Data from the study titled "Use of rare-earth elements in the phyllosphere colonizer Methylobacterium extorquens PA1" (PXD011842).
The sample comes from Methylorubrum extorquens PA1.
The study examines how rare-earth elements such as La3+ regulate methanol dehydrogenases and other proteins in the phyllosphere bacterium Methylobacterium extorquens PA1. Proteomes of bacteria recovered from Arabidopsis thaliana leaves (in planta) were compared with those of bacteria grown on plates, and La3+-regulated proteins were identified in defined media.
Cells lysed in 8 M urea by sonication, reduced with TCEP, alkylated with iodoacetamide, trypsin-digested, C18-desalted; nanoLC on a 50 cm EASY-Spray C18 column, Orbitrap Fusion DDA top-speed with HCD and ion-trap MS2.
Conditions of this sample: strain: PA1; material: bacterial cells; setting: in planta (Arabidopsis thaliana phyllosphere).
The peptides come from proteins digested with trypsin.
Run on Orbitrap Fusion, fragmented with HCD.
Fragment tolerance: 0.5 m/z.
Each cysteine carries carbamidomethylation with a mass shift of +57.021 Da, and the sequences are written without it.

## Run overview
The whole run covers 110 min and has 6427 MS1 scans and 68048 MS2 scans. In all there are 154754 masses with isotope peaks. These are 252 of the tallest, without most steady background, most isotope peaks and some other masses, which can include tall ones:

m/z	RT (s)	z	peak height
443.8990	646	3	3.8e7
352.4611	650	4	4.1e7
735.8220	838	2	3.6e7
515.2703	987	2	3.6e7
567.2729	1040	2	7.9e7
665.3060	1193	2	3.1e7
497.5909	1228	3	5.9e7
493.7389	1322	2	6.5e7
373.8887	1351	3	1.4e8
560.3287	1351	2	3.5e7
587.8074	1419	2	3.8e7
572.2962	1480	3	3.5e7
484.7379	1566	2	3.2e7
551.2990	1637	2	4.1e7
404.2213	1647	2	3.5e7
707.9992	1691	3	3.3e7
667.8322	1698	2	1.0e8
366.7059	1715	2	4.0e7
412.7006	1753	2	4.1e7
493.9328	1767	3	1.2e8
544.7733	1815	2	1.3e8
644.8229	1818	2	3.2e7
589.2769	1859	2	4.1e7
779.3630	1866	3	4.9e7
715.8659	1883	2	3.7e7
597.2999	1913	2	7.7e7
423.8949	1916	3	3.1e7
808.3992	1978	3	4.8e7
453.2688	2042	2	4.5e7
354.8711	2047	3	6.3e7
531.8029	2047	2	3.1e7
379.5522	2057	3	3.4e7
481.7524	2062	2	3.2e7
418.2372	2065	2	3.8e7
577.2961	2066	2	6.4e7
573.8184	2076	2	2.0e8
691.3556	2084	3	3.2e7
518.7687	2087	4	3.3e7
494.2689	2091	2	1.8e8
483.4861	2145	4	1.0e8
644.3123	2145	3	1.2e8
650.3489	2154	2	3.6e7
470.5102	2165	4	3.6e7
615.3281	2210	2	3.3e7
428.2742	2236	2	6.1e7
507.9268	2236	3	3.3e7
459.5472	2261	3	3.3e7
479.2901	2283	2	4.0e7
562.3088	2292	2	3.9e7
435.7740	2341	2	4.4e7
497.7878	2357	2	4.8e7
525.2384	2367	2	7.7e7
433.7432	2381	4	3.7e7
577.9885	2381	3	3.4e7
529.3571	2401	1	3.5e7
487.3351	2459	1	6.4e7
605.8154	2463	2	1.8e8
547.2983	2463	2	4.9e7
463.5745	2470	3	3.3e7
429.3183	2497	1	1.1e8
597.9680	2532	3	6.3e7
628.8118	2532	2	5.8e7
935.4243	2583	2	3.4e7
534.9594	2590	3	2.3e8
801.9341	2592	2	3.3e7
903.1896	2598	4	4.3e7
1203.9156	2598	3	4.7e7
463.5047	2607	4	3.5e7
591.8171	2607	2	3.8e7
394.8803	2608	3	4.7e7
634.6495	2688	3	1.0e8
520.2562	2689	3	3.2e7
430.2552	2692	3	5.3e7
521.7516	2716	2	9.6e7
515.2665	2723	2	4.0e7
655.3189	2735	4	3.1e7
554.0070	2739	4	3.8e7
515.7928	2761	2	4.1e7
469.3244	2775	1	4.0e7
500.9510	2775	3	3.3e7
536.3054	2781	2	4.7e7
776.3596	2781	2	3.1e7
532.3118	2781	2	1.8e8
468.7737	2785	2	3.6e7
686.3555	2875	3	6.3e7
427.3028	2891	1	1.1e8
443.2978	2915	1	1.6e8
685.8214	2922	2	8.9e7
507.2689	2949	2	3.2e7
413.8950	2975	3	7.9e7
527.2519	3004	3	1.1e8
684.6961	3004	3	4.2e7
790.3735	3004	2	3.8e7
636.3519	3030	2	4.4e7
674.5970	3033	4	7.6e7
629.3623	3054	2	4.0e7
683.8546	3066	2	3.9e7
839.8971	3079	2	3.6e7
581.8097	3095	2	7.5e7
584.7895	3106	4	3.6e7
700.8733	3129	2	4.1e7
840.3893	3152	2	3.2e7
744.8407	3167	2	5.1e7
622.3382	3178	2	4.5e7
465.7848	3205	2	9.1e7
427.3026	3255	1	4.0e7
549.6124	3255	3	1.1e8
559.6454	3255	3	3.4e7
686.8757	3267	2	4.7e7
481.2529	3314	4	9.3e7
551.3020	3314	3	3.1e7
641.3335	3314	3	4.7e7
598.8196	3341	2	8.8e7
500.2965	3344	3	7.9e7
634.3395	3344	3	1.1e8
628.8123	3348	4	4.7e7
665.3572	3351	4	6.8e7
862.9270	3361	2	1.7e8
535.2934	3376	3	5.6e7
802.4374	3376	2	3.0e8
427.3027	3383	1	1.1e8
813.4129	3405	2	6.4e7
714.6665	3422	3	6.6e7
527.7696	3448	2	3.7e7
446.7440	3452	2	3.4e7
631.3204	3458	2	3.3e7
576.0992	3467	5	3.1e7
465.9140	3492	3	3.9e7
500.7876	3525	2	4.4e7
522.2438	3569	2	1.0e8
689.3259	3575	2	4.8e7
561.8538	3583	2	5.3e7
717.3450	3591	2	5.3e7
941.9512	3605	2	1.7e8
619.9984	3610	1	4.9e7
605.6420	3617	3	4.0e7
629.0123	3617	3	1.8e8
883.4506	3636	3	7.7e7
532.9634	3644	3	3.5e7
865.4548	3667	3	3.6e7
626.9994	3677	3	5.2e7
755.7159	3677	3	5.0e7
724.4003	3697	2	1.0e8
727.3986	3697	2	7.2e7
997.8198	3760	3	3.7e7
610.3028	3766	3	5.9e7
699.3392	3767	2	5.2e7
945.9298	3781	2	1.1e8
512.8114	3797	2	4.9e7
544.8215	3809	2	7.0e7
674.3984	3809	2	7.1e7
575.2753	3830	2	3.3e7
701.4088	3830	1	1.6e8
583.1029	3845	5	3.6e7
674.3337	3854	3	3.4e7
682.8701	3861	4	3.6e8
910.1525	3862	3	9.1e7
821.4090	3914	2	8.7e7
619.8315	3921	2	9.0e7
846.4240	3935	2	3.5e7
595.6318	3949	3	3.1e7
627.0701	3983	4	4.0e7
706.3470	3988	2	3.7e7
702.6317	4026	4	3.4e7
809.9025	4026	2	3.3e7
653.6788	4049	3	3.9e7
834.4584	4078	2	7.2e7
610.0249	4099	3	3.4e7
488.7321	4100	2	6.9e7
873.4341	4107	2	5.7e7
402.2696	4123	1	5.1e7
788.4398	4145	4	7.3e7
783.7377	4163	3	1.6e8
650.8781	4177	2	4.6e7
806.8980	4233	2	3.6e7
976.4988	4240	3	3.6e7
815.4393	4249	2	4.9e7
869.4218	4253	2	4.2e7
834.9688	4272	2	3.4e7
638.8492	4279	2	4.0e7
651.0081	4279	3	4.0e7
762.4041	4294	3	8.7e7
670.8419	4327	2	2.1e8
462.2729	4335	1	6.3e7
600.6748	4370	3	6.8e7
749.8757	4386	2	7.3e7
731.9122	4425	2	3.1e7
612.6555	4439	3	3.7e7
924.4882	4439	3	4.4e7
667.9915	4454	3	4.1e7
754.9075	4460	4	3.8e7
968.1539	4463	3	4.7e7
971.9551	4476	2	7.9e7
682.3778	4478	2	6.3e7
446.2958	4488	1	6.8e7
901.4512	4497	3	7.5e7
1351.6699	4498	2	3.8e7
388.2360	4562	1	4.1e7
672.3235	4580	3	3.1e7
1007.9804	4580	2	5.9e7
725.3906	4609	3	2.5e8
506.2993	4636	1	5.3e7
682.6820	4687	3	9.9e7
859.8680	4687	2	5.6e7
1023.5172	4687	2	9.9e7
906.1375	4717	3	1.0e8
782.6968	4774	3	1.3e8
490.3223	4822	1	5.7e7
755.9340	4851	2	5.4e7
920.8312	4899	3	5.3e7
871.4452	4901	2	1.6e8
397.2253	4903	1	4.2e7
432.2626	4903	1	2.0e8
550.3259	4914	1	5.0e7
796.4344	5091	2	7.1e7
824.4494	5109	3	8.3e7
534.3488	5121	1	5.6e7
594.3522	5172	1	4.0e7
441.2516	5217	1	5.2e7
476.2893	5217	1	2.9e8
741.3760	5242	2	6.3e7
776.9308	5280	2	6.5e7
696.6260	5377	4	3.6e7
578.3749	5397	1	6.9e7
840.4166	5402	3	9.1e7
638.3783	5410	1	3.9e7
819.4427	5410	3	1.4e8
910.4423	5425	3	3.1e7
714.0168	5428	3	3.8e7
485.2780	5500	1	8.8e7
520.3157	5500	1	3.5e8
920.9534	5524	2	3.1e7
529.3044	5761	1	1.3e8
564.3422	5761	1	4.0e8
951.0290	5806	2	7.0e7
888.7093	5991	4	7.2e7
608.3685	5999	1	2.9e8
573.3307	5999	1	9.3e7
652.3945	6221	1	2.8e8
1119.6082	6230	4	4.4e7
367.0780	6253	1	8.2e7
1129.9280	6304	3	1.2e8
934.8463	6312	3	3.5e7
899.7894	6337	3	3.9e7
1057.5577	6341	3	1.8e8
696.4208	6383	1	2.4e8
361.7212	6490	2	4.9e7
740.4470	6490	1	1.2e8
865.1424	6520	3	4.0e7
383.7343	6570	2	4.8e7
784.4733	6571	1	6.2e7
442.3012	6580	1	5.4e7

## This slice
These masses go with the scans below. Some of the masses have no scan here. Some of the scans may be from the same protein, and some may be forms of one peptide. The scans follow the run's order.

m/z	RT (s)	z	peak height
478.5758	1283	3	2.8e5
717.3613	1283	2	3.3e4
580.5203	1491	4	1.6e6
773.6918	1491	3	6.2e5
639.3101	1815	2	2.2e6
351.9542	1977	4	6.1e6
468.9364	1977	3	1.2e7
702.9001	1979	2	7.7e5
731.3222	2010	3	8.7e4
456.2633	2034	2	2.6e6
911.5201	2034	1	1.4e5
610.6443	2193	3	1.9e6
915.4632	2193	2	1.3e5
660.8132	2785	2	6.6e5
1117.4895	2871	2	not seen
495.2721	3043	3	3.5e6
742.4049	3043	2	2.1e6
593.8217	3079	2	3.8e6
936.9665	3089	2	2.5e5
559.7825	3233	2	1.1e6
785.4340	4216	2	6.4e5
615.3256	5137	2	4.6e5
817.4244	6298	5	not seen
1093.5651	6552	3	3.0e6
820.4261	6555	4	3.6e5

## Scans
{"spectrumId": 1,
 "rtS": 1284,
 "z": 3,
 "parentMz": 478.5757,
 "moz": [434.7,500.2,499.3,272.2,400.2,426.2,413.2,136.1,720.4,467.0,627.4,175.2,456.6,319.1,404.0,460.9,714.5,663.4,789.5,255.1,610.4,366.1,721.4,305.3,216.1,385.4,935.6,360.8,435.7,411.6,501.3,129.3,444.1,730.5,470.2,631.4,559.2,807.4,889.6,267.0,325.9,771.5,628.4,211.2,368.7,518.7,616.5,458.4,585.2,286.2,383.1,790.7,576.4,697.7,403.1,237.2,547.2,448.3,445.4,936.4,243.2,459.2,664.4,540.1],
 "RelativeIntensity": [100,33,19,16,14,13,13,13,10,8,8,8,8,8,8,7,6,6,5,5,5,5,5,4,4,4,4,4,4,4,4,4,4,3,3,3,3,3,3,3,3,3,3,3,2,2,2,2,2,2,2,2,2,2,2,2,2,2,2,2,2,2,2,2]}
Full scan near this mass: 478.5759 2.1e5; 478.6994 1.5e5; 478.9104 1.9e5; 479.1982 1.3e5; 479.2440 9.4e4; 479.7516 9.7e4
Matches:
1. REVDYGSQVQPR (very strong)
From: 17 kDa surface antigen (BK022_09020, A0A1S1P6P0, Methylorubrum extorquens)
Fragment matches:
Y immonium: 136.1
y1: 175.2
y2-NH3: 255.1
y2: 272.2
b2: 286.2
b6^2+: 360.8
y3: 400.2
y4: 499.3
b4: 500.2
b4 isotope: 501.3
y5: 627.4
y5 isotope: 628.4
b5: 663.4
b5 isotope: 664.4
y6: 714.5
b6: 720.4
b6 isotope: 721.4
y7: 771.5
b7: 807.4
b8: 935.6
b8 isotope: 936.4

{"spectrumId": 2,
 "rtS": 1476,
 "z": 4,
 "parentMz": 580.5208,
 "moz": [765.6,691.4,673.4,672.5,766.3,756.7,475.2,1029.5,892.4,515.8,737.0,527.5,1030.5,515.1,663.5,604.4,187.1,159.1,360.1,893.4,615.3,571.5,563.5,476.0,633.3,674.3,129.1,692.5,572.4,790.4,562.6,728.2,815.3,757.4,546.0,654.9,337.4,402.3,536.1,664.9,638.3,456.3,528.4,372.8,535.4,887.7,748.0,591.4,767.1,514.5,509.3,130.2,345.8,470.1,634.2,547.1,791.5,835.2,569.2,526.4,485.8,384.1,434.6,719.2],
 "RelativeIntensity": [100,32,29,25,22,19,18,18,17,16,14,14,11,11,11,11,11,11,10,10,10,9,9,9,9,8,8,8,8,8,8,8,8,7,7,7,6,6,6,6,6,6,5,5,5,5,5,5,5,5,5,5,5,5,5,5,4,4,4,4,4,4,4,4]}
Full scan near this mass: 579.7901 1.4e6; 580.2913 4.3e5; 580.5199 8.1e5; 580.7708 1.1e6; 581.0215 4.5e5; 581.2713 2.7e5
Matches:
1. KQFAESVGENTVHGSDSADNAR (very strong)
From: Nucleoside diphosphate kinase (ndk, A9W4A4, Methylorubrum extorquens)
Fragment matches:
b2^2+: 129.1
y3: 360.1
y4: 475.2
b5: 604.4
y12^2+ or y6-H2O: 615.3
y6: 633.3
y6 isotope: 634.2
y13^2+: 672.5
b6-H2O: 673.4
b6: 691.4
b6 isotope: 692.5
y14^2+: 737.0
y15^2+: 765.6
b7: 790.4
b7 isotope: 791.5
y9: 892.4
y9 isotope: 893.4
y10: 1029.5
y10 isotope: 1030.5

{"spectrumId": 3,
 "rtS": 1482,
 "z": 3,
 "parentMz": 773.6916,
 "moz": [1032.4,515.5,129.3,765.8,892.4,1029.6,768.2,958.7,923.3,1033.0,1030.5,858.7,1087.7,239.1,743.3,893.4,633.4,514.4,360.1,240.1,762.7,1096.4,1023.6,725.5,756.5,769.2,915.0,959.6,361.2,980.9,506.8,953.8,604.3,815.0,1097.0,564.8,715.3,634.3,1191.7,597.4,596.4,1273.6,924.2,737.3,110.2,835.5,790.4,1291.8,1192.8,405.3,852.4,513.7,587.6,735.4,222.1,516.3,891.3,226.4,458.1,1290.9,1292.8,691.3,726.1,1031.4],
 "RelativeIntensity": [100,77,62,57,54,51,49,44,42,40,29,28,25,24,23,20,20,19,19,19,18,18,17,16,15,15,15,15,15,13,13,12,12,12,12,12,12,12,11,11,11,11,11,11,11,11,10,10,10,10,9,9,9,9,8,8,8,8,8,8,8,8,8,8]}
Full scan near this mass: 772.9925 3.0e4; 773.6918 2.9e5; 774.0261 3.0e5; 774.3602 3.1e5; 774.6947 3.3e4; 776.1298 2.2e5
The same neutral mass as scan 2, in a different charge state and at about the same time. Shared peaks include scan 2's b5, b6, b7, y3, y6, y9, y10 and y15^2+.
Matches:
1. KQFAESVGENTVHGSDSADNAR (very strong)
From: Nucleoside diphosphate kinase (ndk, A9W4A4, Methylorubrum extorquens)
Fragment matches:
H immonium: 110.2
b2^2+: 129.3
y3: 360.1
y10^2+: 515.5
y11^2+: 564.8
b11^2+: 596.4
b5: 604.3
y6: 633.4
b6: 691.3
b14^2+: 743.3
y15^2+: 765.8
b7: 790.4
y16^2+: 815.0
y8: 835.5
y17^2+: 858.7
y9: 892.4
y9 isotope: 893.4
y18^2+ or b18^2+: 923.3
y19^2+: 958.7
b19^2+: 980.9
y10: 1029.6
y10 isotope: 1030.5
y20^2+: 1032.4
y21^2+: 1096.4
b11: 1191.7
b11 isotope: 1192.8
b12: 1290.9

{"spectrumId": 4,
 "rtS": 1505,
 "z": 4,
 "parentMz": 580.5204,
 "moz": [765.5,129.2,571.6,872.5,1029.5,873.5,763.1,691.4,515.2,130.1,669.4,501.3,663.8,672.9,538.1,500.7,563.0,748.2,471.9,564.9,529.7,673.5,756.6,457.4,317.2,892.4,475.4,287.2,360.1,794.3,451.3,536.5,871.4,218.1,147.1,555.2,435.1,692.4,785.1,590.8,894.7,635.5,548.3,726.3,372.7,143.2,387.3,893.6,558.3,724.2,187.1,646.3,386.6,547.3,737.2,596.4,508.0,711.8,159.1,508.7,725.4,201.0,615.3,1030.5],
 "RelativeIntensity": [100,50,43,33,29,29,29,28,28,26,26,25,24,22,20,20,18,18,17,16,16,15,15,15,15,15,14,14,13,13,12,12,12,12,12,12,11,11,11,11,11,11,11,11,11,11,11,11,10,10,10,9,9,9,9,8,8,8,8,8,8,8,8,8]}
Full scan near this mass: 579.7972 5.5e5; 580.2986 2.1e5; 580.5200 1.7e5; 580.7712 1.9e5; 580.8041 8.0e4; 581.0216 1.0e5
The same neutral mass as scan 3, in a different charge state and at about the same time. Recurring here: scan 3's b2^2+, b6, b11^2+, y3, y9, y10, y11^2+ and y15^2+.
Matches:
1. KQFAESVGENTVHGSDSADNAR (very strong)
From: Nucleoside diphosphate kinase (ndk, A9W4A4, Methylorubrum extorquens)
Fragment matches:
b2^2+: 129.2
y3: 360.1
b4 or y4: 475.4
y11^2+: 564.9
b11^2+: 596.4
b6: 691.4
b6 isotope: 692.4
y14^2+: 737.2
y7: 748.2
y15^2+: 765.5
y9: 892.4
y9 isotope: 893.6
y10: 1029.5
y10 isotope: 1030.5

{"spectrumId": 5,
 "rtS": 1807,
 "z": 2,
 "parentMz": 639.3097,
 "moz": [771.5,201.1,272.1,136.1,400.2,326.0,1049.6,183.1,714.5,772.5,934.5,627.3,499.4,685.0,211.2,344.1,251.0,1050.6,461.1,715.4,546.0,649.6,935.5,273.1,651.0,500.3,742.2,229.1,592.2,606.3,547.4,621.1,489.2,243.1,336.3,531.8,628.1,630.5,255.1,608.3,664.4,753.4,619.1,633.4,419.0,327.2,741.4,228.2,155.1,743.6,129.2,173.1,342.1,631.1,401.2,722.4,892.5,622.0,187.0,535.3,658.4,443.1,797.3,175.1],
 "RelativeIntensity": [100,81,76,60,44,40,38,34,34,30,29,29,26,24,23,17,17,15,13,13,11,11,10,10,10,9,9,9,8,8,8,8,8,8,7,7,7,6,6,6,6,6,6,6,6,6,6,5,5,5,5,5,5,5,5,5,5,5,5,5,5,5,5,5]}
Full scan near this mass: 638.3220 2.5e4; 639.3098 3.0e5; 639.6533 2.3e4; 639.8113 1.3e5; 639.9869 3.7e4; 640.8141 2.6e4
Against scan 1, the neutral mass is about 156.10 Da lighter. Recurring here: that scan's y1, y2, y3, y4, y5, y6 and y7. Moved by the same mass: that scan's b4 to 344.1 (b3 here).
Matches:
1. EVDYGSQVQPR (very strong)
From: 17 kDa surface antigen (BK022_09020, A0A1S1P6P0, Methylorubrum extorquens)
Fragment matches:
Y immonium: 136.1
y1: 175.1
a2: 201.1
b2-H2O: 211.2
b2: 229.1
y2-NH3: 255.1
y2: 272.1
b3-H2O: 326.0
b3: 344.1
y3: 400.2
y3 isotope: 401.2
b4-H2O: 489.2
y4: 499.4
y4 isotope: 500.3
y5: 627.3
y5 isotope: 628.1
b6-H2O: 633.4
y6: 714.5
y6 isotope: 715.4
y7-H2O: 753.4
y7: 771.5
y7 isotope: 772.5
y8: 934.5
y8 isotope: 935.5
y9: 1049.6
y9 isotope: 1050.6

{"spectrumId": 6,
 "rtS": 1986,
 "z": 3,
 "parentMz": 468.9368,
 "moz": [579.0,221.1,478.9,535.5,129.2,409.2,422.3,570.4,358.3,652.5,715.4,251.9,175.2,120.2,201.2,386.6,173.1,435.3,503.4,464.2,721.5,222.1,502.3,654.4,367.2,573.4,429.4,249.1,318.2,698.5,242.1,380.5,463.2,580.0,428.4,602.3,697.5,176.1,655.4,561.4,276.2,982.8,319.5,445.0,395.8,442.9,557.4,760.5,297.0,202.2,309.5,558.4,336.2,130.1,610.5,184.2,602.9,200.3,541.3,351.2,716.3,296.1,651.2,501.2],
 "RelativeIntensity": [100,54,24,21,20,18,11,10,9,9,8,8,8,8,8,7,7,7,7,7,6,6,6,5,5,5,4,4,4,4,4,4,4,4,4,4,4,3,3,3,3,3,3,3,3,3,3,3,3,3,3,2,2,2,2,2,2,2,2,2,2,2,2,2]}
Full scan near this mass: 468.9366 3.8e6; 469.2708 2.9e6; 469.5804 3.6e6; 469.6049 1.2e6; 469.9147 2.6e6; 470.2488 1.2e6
Matches:
1. TFSILKPDATRR (very strong)
From: Nucleoside diphosphate kinase (ndk, A9W4A4, Methylorubrum extorquens)
Fragment matches:
F immonium: 120.2
y1: 175.2
a2: 221.1
b2: 249.1
b3-H2O: 318.2
b3: 336.2
y6^2+: 358.3
y7^2+: 422.3
y8^2+: 478.9
y4: 503.4
y9^2+: 535.5
y10^2+: 579.0
y11^2+: 652.5
y6: 715.4
y6 isotope: 716.3

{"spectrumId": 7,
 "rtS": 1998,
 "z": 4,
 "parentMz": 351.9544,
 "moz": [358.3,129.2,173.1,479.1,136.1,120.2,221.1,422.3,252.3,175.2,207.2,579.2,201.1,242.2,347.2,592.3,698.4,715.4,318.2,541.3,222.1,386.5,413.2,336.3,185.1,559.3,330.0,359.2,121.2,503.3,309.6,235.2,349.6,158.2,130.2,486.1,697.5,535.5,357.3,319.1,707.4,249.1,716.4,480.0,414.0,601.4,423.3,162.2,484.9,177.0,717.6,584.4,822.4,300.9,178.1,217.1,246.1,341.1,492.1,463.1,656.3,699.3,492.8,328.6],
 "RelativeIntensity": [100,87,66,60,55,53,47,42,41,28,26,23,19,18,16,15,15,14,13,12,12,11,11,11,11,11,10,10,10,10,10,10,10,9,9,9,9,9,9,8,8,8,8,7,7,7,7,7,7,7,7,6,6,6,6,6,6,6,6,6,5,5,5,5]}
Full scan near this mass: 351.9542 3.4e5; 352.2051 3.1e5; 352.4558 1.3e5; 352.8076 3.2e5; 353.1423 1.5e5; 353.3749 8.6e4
The same neutral mass as scan 6, at another charge and at about the same time. Recurring here: scan 6's y1, y4, y6, y6^2+, y7^2+, y8^2+, y9^2+ and y10^2+.
Matches:
1. TFSILKPDATRR (very strong)
From: Nucleoside diphosphate kinase (ndk, A9W4A4, Methylorubrum extorquens)
Fragment matches:
F immonium: 120.2
y1-NH3: 158.2
y1: 175.2
a2: 221.1
b2: 249.1
y4^2+: 252.3
b3-H2O: 318.2
b3: 336.3
y6^2+: 358.3
y10^3+: 386.5
y7^2+: 422.3
y8^2+: 479.1
y4: 503.3
y9^2+: 535.5
y10^2+: 579.2
y5-NH3: 601.4
y6: 715.4
y6 isotope: 716.4

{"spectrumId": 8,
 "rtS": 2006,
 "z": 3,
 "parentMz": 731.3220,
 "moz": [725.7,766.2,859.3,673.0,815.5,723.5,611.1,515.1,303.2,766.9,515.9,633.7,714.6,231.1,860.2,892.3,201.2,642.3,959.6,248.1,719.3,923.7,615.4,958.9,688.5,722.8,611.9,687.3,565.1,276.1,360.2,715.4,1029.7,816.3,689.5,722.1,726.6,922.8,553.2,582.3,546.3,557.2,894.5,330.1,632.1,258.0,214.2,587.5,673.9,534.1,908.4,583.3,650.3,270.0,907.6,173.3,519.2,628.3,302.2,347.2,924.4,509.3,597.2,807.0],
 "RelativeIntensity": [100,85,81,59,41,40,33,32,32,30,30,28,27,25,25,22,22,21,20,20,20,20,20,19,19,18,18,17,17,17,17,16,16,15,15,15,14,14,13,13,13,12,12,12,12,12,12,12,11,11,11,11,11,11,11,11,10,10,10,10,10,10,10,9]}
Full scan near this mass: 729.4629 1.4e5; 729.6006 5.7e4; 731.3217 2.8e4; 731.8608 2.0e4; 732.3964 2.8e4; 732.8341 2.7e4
Compared with scan 4, this peptide measures about 127.11 Da lighter. Shared peaks include that scan's y3, y9 and y11^2+.
Matches:
1. QFAESVGEN[+0.9840]TVHGSDSADNAR (strong)
From: Nucleoside diphosphate kinase (ndk, A9W4A4, Methylorubrum extorquens)
Fragment matches:
a2: 248.1
b2-H2O: 258.0
b2: 276.1
b3-NH3: 330.1
b3: 347.2
y3: 360.2
y10^2+: 515.1
y5: 546.3
y11^2+: 565.1
b11^2+: 582.3
y12^2+: 615.4
y13^2+: 673.0
b7: 719.3
b14^2+: 722.8
precursor-H2O^3+: 725.7
y15^2+: 766.2
y16^2+: 815.5
b17^2+ or y17^2+: 859.3
y9: 892.3
y18^2+: 923.7
y19^2+: 958.9

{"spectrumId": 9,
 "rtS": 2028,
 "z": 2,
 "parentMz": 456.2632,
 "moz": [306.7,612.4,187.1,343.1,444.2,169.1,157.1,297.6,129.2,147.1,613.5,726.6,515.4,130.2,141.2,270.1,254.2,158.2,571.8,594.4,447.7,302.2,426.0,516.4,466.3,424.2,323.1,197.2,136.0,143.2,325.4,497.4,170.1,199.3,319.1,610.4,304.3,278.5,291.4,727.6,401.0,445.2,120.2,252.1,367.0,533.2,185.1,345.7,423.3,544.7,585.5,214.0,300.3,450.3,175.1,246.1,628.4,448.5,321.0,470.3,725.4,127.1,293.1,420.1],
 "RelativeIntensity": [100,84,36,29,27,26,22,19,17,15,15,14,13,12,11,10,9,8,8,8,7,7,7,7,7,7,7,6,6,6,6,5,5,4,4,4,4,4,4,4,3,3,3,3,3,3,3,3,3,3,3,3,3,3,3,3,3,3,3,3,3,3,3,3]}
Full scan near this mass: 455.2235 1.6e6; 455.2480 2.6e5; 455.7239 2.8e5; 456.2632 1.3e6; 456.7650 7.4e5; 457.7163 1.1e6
Matches:
1. EGLPATPVK (very strong)
From: VOC family protein (KEC54_24000, A0AAX3WFC0, Methylorubrum extorquens)
Fragment matches:
y1-H2O: 129.2
y1: 147.1
b2-H2O: 169.1
b2: 187.1
y2: 246.1
b3: 300.3
y6^2+: 306.7
y3: 343.1
y4: 444.2
y4 isotope: 445.2
b5-H2O: 450.3
y5-H2O: 497.4
y5: 515.4
y6-H2O: 594.4
y6: 612.4
y6 isotope: 613.5
y7: 725.4

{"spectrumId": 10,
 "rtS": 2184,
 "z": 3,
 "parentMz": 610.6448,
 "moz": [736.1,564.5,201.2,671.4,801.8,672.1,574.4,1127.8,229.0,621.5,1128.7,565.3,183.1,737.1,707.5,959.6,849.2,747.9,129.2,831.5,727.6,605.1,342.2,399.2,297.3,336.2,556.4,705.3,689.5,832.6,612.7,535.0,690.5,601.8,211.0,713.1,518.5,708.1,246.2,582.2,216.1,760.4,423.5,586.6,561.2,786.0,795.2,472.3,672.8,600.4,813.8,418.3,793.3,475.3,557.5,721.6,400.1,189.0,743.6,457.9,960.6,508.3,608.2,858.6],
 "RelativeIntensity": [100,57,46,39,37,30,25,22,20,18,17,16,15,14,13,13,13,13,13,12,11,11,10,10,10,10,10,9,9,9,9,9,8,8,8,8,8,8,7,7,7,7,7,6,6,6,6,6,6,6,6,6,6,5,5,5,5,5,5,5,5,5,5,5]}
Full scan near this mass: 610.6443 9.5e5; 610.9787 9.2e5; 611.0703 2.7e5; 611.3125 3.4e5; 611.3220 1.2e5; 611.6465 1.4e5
Matches:
1. EVMGATNPAQAADGTIRK (very strong)
From: Nucleoside diphosphate kinase (ndk, A9W4A4, Methylorubrum extorquens)
Fragment matches:
y1-H2O: 129.2
a2: 201.2
b2: 229.0
b3-H2O: 342.2
b4-H2O or y3-NH3: 399.2
y16^3+: 535.0
y5-H2O: 556.4
y11^2+: 564.5
y5: 574.4
precursor-H2O^3+: 605.1
y12^2+: 621.5
y13^2+: 672.1
y6: 689.5
y14^2+: 707.5
y15^2+: 736.1
y7: 760.4
y16^2+: 801.8
y8: 831.5
y9: 959.6
y9 isotope: 960.6
y11: 1127.8
y11 isotope: 1128.7

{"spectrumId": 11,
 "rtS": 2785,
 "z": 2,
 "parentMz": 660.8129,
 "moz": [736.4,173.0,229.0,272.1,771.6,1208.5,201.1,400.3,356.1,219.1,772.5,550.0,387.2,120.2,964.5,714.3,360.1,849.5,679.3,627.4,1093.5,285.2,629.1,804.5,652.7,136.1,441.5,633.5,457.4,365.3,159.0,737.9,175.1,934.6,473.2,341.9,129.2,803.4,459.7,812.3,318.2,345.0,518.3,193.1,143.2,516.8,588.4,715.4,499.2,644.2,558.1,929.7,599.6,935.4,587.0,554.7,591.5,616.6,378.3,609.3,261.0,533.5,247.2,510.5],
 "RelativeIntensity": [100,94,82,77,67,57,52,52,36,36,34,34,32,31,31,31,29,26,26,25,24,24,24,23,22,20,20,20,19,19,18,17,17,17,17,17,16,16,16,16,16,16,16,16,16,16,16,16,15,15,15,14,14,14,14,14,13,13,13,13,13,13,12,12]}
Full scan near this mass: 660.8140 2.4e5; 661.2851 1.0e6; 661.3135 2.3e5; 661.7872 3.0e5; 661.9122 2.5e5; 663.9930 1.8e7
Relative to scan 5, the neutral mass is about 43.01 Da heavier. Recurring here: that scan's y1, y3, y4, y5, y6, y7 and y8. Moved by the same mass: scan 5's b3 to 387.2.
Matches:
1. [+43.0058]-EVDYGSQVQPR (strong)
From: 17 kDa surface antigen (BK022_09020, A0A1S1P6P0, Methylorubrum extorquens)
Fragment matches:
Y immonium: 136.1
b1: 173.0
y1: 175.1
y2 or b2: 272.1
b3: 387.2
y3: 400.3
y4: 499.2
b4: 550.0
y5: 627.4
y6: 714.3
y6 isotope: 715.4
y7: 771.6
y7 isotope: 772.5
y8: 934.6

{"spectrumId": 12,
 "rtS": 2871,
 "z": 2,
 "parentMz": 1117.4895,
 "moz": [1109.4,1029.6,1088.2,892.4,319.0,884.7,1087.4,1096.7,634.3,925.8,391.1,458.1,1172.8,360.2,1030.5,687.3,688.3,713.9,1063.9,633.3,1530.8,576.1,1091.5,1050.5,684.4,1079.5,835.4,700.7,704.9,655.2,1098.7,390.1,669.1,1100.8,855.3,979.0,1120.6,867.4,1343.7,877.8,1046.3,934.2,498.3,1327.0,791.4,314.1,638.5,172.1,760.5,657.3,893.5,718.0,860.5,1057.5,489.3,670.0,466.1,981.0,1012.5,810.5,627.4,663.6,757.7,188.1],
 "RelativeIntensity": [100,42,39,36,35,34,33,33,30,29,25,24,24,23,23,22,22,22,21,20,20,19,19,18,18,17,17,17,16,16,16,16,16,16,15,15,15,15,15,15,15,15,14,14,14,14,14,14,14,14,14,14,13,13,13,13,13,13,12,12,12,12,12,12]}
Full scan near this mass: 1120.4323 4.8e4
Relative to scan 4, the neutral mass is about 85.09 Da lighter. Shared peaks include scan 4's y3, y9 and y10.
Matches:
1. [+43.0058]-QFAESVGENTVHGSDSADNAR (strong)
From: Nucleoside diphosphate kinase (ndk, A9W4A4, Methylorubrum extorquens)
Fragment matches:
b1: 172.1
b2: 319.0
y3: 360.2
b3: 390.1
y6: 633.3
b6-H2O: 687.3
y8: 835.4
y9: 892.4
y9 isotope: 893.5
y10: 1029.6
y10 isotope: 1030.5
precursor-NH3^2+: 1109.4
y13: 1343.7

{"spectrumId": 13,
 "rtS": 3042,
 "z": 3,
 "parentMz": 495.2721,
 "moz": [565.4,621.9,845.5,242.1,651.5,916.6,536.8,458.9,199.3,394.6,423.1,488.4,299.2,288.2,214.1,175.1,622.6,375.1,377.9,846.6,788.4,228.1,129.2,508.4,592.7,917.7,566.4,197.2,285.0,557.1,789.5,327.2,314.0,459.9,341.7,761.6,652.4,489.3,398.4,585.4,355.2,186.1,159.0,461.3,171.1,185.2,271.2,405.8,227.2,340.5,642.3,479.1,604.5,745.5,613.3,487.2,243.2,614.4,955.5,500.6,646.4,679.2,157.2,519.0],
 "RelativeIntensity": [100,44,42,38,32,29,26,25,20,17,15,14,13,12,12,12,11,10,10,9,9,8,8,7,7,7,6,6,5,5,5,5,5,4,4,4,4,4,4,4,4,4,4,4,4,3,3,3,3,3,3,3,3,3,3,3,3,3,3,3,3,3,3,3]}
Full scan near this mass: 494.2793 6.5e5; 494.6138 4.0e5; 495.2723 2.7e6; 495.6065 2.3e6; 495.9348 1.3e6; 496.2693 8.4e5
Matches:
1. GAIIGGVAGHYLAER (very strong)
From: 17 kDa surface antigen (BK022_09020, A0A1S1P6P0, Methylorubrum extorquens)
Fragment matches:
b2: 129.2
y1-H2O: 157.2
y1: 175.1
a3: 214.1
b3: 242.1
b4: 355.2
y3: 375.1
y7^2+: 423.1
y8^2+: 458.9
y4: 488.4
y4 isotope: 489.3
y9^2+: 508.4
y10^2+: 536.8
y11^2+: 565.4
y12^2+: 621.9
y5: 651.5
y5 isotope: 652.4
y6: 788.4
y6 isotope: 789.5
y7: 845.5
y7 isotope: 846.6
y8: 916.6
y8 isotope: 917.7

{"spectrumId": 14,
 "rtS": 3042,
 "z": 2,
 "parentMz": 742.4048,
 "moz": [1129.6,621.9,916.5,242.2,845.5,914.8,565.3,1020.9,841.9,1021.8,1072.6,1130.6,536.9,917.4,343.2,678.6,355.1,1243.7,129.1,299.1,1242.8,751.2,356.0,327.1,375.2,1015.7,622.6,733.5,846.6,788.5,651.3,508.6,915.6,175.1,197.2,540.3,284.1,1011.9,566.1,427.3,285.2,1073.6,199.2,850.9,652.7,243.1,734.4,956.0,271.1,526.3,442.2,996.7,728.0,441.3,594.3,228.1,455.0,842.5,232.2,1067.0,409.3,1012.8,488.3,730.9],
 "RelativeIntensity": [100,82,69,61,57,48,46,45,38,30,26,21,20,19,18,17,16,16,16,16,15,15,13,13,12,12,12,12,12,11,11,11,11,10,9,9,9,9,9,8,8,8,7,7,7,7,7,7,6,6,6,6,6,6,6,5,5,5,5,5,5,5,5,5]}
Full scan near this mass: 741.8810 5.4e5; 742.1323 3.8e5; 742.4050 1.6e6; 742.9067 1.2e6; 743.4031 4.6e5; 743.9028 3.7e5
The same neutral mass as scan 13, in a different charge state and at about the same time. Shared peaks include scan 13's y5, y6, y7, y8, y9^2+, y10^2+, y11^2+ and y12^2+.
Matches:
1. GAIIGGVAGHYLAER (very strong)
From: 17 kDa surface antigen (BK022_09020, A0A1S1P6P0, Methylorubrum extorquens)
Fragment matches:
b2: 129.1
y1: 175.1
b3: 242.2
y3: 375.2
a6: 441.3
y4: 488.3
y9^2+: 508.6
y10^2+: 536.9
y11^2+: 565.3
y12^2+: 621.9
y5: 651.3
y13^2+: 678.6
precursor-H2O^2+: 733.5
y6: 788.5
y7: 845.5
y7 isotope: 846.6
y8: 916.5
y8 isotope: 917.4
b11: 996.7
y9: 1015.7
y10: 1072.6
y10 isotope: 1073.6
y11: 1129.6
y11 isotope: 1130.6
y12: 1242.8

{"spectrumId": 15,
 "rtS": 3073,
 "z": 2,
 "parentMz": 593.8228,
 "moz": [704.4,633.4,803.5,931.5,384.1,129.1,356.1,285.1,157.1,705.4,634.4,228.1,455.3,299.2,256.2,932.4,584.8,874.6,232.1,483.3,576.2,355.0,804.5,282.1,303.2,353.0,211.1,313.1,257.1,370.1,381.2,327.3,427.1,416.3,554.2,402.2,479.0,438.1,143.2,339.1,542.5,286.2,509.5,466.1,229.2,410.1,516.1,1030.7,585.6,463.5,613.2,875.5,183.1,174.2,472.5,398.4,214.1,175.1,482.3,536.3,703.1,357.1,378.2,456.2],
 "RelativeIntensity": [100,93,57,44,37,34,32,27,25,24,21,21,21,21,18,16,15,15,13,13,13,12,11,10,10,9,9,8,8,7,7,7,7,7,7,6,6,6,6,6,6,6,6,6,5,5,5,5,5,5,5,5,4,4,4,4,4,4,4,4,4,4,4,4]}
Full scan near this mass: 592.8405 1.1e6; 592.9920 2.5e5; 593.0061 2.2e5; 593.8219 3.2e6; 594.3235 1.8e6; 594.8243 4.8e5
Matches:
1. GVVGAVAGCLAGR (very strong)
From: 17 kDa surface antigen (BK022_09020, A0A1S1P6P0, Methylorubrum extorquens)
Fragment matches:
a2: 129.1
b2: 157.1
y2-H2O: 214.1
a3: 228.1
y2: 232.1
b3: 256.2
a4 or y3-H2O: 285.1
y3: 303.2
b4: 313.1
y7^2+: 353.0
b5: 384.1
y8^2+: 402.2
y4: 416.3
a6: 455.3
b6: 483.3
b7-H2O: 536.3
b7: 554.2
y5: 576.2
precursor-H2O^2+: 584.8
y6: 633.4
y6 isotope: 634.4
y7: 704.4
y7 isotope: 705.4
y8: 803.5
y8 isotope: 804.5
y9: 874.6
y9 isotope: 875.5
y10: 931.5
y10 isotope: 932.4
y11: 1030.7

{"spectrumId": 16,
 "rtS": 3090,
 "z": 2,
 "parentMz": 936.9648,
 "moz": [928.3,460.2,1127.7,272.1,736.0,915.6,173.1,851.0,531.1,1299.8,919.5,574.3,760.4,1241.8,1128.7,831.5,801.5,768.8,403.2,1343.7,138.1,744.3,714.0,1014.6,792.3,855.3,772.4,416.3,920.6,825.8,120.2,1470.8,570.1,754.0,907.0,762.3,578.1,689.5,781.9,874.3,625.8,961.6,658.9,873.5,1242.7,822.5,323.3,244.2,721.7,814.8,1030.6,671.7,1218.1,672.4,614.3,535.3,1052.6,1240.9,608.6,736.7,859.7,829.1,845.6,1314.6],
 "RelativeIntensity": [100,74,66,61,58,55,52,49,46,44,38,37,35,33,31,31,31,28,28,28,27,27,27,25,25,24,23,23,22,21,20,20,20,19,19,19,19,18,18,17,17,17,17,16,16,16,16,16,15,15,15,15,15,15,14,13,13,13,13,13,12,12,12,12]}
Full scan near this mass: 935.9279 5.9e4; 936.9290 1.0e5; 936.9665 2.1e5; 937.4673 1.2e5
Relative to scan 10, this peptide measures about 43.00 Da heavier. The peaks in common include that scan's y5, y6, y7, y8, y11, y15^2+ and y16^2+. Moved by the same mass: that scan's b2 to 272.1.
Matches:
1. [+43.0058]-EVMGATNPAQAADGTIRK (strong)
From: Nucleoside diphosphate kinase (ndk, A9W4A4, Methylorubrum extorquens)
Fragment matches:
b1: 173.1
a2: 244.2
b2: 272.1
b3: 403.2
y3: 416.3
b4: 460.2
b5: 531.1
y5: 574.3
b6-H2O: 614.3
y6: 689.5
y15^2+: 736.0
y7: 760.4
y16^2+: 801.5
y8: 831.5
y17^2+: 851.0
precursor-H2O^2+: 928.3
y10: 1030.6
y11: 1127.7
y11 isotope: 1128.7
y12: 1241.8
y12 isotope: 1242.7
b13: 1299.8
y15: 1470.8

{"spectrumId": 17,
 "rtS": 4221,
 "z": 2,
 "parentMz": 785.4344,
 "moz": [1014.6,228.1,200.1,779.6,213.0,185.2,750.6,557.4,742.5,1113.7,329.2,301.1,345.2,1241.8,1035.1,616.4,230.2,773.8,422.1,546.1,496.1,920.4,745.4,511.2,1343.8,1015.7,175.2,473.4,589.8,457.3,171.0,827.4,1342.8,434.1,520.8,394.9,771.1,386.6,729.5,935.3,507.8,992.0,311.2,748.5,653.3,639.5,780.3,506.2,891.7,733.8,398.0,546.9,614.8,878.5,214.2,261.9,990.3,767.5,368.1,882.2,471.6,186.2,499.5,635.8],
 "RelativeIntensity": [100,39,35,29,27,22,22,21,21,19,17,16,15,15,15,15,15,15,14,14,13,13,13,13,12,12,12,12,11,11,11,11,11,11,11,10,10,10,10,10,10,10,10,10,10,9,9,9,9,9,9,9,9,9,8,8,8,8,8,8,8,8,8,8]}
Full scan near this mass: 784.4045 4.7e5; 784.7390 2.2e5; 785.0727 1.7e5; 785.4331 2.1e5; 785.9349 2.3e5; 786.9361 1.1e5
Matches:
1. NITGAVN[+0.9840]AVIEAAGLR (strong)
From: Nucleoside diphosphate kinase (ndk, A9W4A4, Methylorubrum extorquens)
Fragment matches:
y1: 175.2
a2: 200.1
b2: 228.1
b3-H2O: 311.2
b3: 329.2
y3: 345.2
b4-H2O: 368.1
b5: 457.3
y11^2+: 557.4
y6: 616.4
b7-H2O: 653.3
y7: 729.5
b8: 742.5
y10: 1014.6
y10 isotope: 1015.7
y11: 1113.7
y13: 1241.8
y14: 1342.8

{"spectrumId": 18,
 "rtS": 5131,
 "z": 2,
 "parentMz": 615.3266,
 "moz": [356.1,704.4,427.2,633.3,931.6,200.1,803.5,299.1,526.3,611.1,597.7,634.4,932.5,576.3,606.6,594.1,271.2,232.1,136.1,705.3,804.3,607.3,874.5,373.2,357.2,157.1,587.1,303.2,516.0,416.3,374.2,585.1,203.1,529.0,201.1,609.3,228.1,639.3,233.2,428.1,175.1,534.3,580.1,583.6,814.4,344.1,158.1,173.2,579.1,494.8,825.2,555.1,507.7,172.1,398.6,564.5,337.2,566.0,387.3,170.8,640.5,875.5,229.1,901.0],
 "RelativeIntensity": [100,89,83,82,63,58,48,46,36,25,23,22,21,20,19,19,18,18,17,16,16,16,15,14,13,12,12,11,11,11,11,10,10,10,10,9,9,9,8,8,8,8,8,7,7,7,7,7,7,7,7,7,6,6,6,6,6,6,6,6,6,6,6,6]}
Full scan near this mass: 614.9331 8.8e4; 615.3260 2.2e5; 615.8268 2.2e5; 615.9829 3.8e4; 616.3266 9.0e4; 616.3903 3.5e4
Compared with scan 15, the neutral mass is about 43.01 Da heavier. The peaks in common include scan 15's y3, y4, y5, y6, y7, y8, y9 and y10. Shifted by that mass: scan 15's b2 to 200.1, b3 to 299.1, b4 to 356.1, b5 to 427.2, b6 to 526.3.
Matches:
1. [+43.0058]-GVVGAVAGCLAGR (strong)
From: 17 kDa surface antigen (BK022_09020, A0A1S1P6P0, Methylorubrum extorquens)
Fragment matches:
y1-H2O: 157.1
a2: 172.1
y1: 175.1
b2: 200.1
y2: 232.1
a3: 271.2
b3: 299.1
y3: 303.2
b4: 356.1
b4 isotope: 357.2
y4: 416.3
b5: 427.2
b5 isotope: 428.1
y11^2+: 516.0
b6: 526.3
y5: 576.3
precursor-H2O^2+: 606.6
y6: 633.3
y6 isotope: 634.4
y7: 704.4
y7 isotope: 705.3
y8: 803.5
y8 isotope: 804.3
b9: 814.4
y9: 874.5
y9 isotope: 875.5
y10: 931.6
y10 isotope: 932.5

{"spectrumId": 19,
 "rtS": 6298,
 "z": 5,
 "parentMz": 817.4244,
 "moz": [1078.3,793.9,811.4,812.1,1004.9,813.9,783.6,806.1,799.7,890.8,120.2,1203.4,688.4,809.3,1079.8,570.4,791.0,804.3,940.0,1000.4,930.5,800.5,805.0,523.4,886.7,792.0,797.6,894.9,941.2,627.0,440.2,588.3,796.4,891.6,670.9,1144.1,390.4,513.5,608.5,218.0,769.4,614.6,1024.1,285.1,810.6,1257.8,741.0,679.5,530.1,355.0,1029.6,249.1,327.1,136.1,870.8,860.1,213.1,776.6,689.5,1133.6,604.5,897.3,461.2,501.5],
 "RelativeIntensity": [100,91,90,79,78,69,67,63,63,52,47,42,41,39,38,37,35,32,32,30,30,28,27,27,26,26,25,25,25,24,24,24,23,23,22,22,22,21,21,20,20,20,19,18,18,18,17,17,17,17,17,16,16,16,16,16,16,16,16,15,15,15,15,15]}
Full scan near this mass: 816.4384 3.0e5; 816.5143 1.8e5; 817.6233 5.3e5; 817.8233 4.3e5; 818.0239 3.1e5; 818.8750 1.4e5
Matches:
1. FYEVHKERPFFGELVEFMTSGPVVVQVLEGENAVAK selected as M+1 (strong)
From: Nucleoside diphosphate kinase (ndk, A9W4A4, Methylorubrum extorquens)
Fragment matches:
F immonium: 120.2
Y immonium: 136.1
y2: 218.0
b3: 440.2
y7: 688.4
y7 isotope: 689.5
b11^2+: 741.0
b12^2+: 769.4
y15^2+: 776.6
b6: 804.3
y16^2+: 805.0
precursor-H2O^5+: 813.9
y9: 930.5
b15^2+: 940.0
b16^2+: 1004.9
y10: 1029.6
b17^2+: 1078.3

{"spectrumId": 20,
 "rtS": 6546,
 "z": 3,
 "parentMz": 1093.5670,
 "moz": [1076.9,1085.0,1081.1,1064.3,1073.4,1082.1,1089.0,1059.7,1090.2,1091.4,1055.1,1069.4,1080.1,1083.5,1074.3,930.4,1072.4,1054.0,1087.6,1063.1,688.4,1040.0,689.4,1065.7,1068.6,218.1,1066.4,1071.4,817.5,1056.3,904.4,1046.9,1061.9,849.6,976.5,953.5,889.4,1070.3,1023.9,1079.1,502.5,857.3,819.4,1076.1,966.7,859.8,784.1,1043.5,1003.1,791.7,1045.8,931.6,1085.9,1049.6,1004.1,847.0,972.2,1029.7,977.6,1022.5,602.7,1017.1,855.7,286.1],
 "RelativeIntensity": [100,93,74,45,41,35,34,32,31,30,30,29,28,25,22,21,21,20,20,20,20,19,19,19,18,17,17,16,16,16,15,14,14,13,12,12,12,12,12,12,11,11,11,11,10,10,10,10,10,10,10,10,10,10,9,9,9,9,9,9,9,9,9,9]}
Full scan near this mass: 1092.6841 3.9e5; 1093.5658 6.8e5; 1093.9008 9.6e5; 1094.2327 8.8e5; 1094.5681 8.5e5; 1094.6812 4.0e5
Matches:
1. ERPFFGELVEFMTSGPVVVQVLEGENAVAK (strong)
From: Nucleoside diphosphate kinase (ndk, A9W4A4, Methylorubrum extorquens)
Fragment matches:
y2: 218.1
b2: 286.1
y5: 502.5
y7: 688.4
y8: 817.5
y9: 930.4
b8: 976.5
b8 isotope: 977.6
y10 or y20-NH3^2+: 1029.7
b19^2+: 1061.9

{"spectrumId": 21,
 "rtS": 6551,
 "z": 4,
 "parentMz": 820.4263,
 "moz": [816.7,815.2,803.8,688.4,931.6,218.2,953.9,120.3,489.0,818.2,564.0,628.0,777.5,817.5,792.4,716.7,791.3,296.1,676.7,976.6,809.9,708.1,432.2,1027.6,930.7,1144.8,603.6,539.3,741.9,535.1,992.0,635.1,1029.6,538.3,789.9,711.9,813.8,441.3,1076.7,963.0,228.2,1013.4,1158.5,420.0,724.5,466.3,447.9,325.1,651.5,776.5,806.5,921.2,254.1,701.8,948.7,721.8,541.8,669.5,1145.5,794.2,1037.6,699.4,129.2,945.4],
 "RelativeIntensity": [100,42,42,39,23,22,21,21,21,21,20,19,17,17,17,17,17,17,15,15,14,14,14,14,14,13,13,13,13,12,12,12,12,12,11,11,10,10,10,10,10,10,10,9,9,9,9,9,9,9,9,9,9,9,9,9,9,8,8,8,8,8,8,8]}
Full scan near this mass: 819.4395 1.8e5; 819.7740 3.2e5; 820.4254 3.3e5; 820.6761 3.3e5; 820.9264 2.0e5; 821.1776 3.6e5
Same neutral mass as scan 20, at another charge and at about the same time. Recurring here: scan 20's b8, y2, y7 and y9.
Matches:
1. ERPFFGELVEFMTSGPVVVQVLEGENAVAK (strong)
From: Nucleoside diphosphate kinase (ndk, A9W4A4, Methylorubrum extorquens)
Fragment matches:
F immonium: 120.3
y1-H2O: 129.2
y2: 218.2
b8^2+: 489.0
b9^2+: 538.3
b11^2+: 676.7
y7: 688.4
b12^2+: 741.9
y15^2+: 776.5
b13^2+: 792.4
y9: 930.7
b8: 976.6
y10: 1029.6

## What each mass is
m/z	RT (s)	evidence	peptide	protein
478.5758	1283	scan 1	REVDYGSQVQPR	17 kDa surface antigen (A0A1S1P6P0)
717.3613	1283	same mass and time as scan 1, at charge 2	REVDYGSQVQPR	17 kDa surface antigen (A0A1S1P6P0)
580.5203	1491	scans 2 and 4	KQFAESVGENTVHGSDSADNAR	ndk
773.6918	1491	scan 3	KQFAESVGENTVHGSDSADNAR	ndk
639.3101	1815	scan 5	EVDYGSQVQPR	17 kDa surface antigen (A0A1S1P6P0)
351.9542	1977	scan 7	TFSILKPDATRR	ndk
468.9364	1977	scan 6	TFSILKPDATRR	ndk
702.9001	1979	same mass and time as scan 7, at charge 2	TFSILKPDATRR	ndk
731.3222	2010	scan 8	QFAESVGEN[+0.9840]TVHGSDSADNAR	ndk
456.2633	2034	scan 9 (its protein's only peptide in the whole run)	EGLPATPVK	VOC family protein (A0AAX3WFC0) (rests on one peptide)
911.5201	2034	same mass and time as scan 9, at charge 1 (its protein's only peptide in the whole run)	EGLPATPVK	VOC family protein (A0AAX3WFC0) (rests on one peptide)
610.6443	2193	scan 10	EVMGATNPAQAADGTIRK	ndk
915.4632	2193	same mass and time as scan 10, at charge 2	EVMGATNPAQAADGTIRK	ndk
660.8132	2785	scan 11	[+43.0058]-EVDYGSQVQPR	17 kDa surface antigen (A0A1S1P6P0)
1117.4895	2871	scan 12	[+43.0058]-QFAESVGENTVHGSDSADNAR	ndk
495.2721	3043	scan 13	GAIIGGVAGHYLAER	17 kDa surface antigen (A0A1S1P6P0)
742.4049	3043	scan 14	GAIIGGVAGHYLAER	17 kDa surface antigen (A0A1S1P6P0)
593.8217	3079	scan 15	GVVGAVAGCLAGR	17 kDa surface antigen (A0A1S1P6P0)
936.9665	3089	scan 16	[+43.0058]-EVMGATNPAQAADGTIRK	ndk
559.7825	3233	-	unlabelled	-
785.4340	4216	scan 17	NITGAVN[+0.9840]AVIEAAGLR	ndk
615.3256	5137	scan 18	[+43.0058]-GVVGAVAGCLAGR	17 kDa surface antigen (A0A1S1P6P0)
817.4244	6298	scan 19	FYEVHKERPFFGELVEFMTSGPVVVQVLEGENAVAK selected as M+1	ndk
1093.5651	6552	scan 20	ERPFFGELVEFMTSGPVVVQVLEGENAVAK	ndk
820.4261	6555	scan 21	ERPFFGELVEFMTSGPVVVQVLEGENAVAK	ndk

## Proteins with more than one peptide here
- Scans 1, 5, 11, 13, 14, 15 and 18: 4 peptides of 17 kDa surface antigen (BK022_09020, A0A1S1P6P0, Methylorubrum extorquens). These scans cover residues 29-56 and 65-76 of its 93 residues.
- Scans 2, 3, 4, 6, 7, 8, 10, 12, 16, 17, 19, 20 and 21: 7 peptides of Nucleoside diphosphate kinase (ndk, A9W4A4, Methylorubrum extorquens). These scans cover residues 6-33, 50-85 and 88-126 of its 140 residues.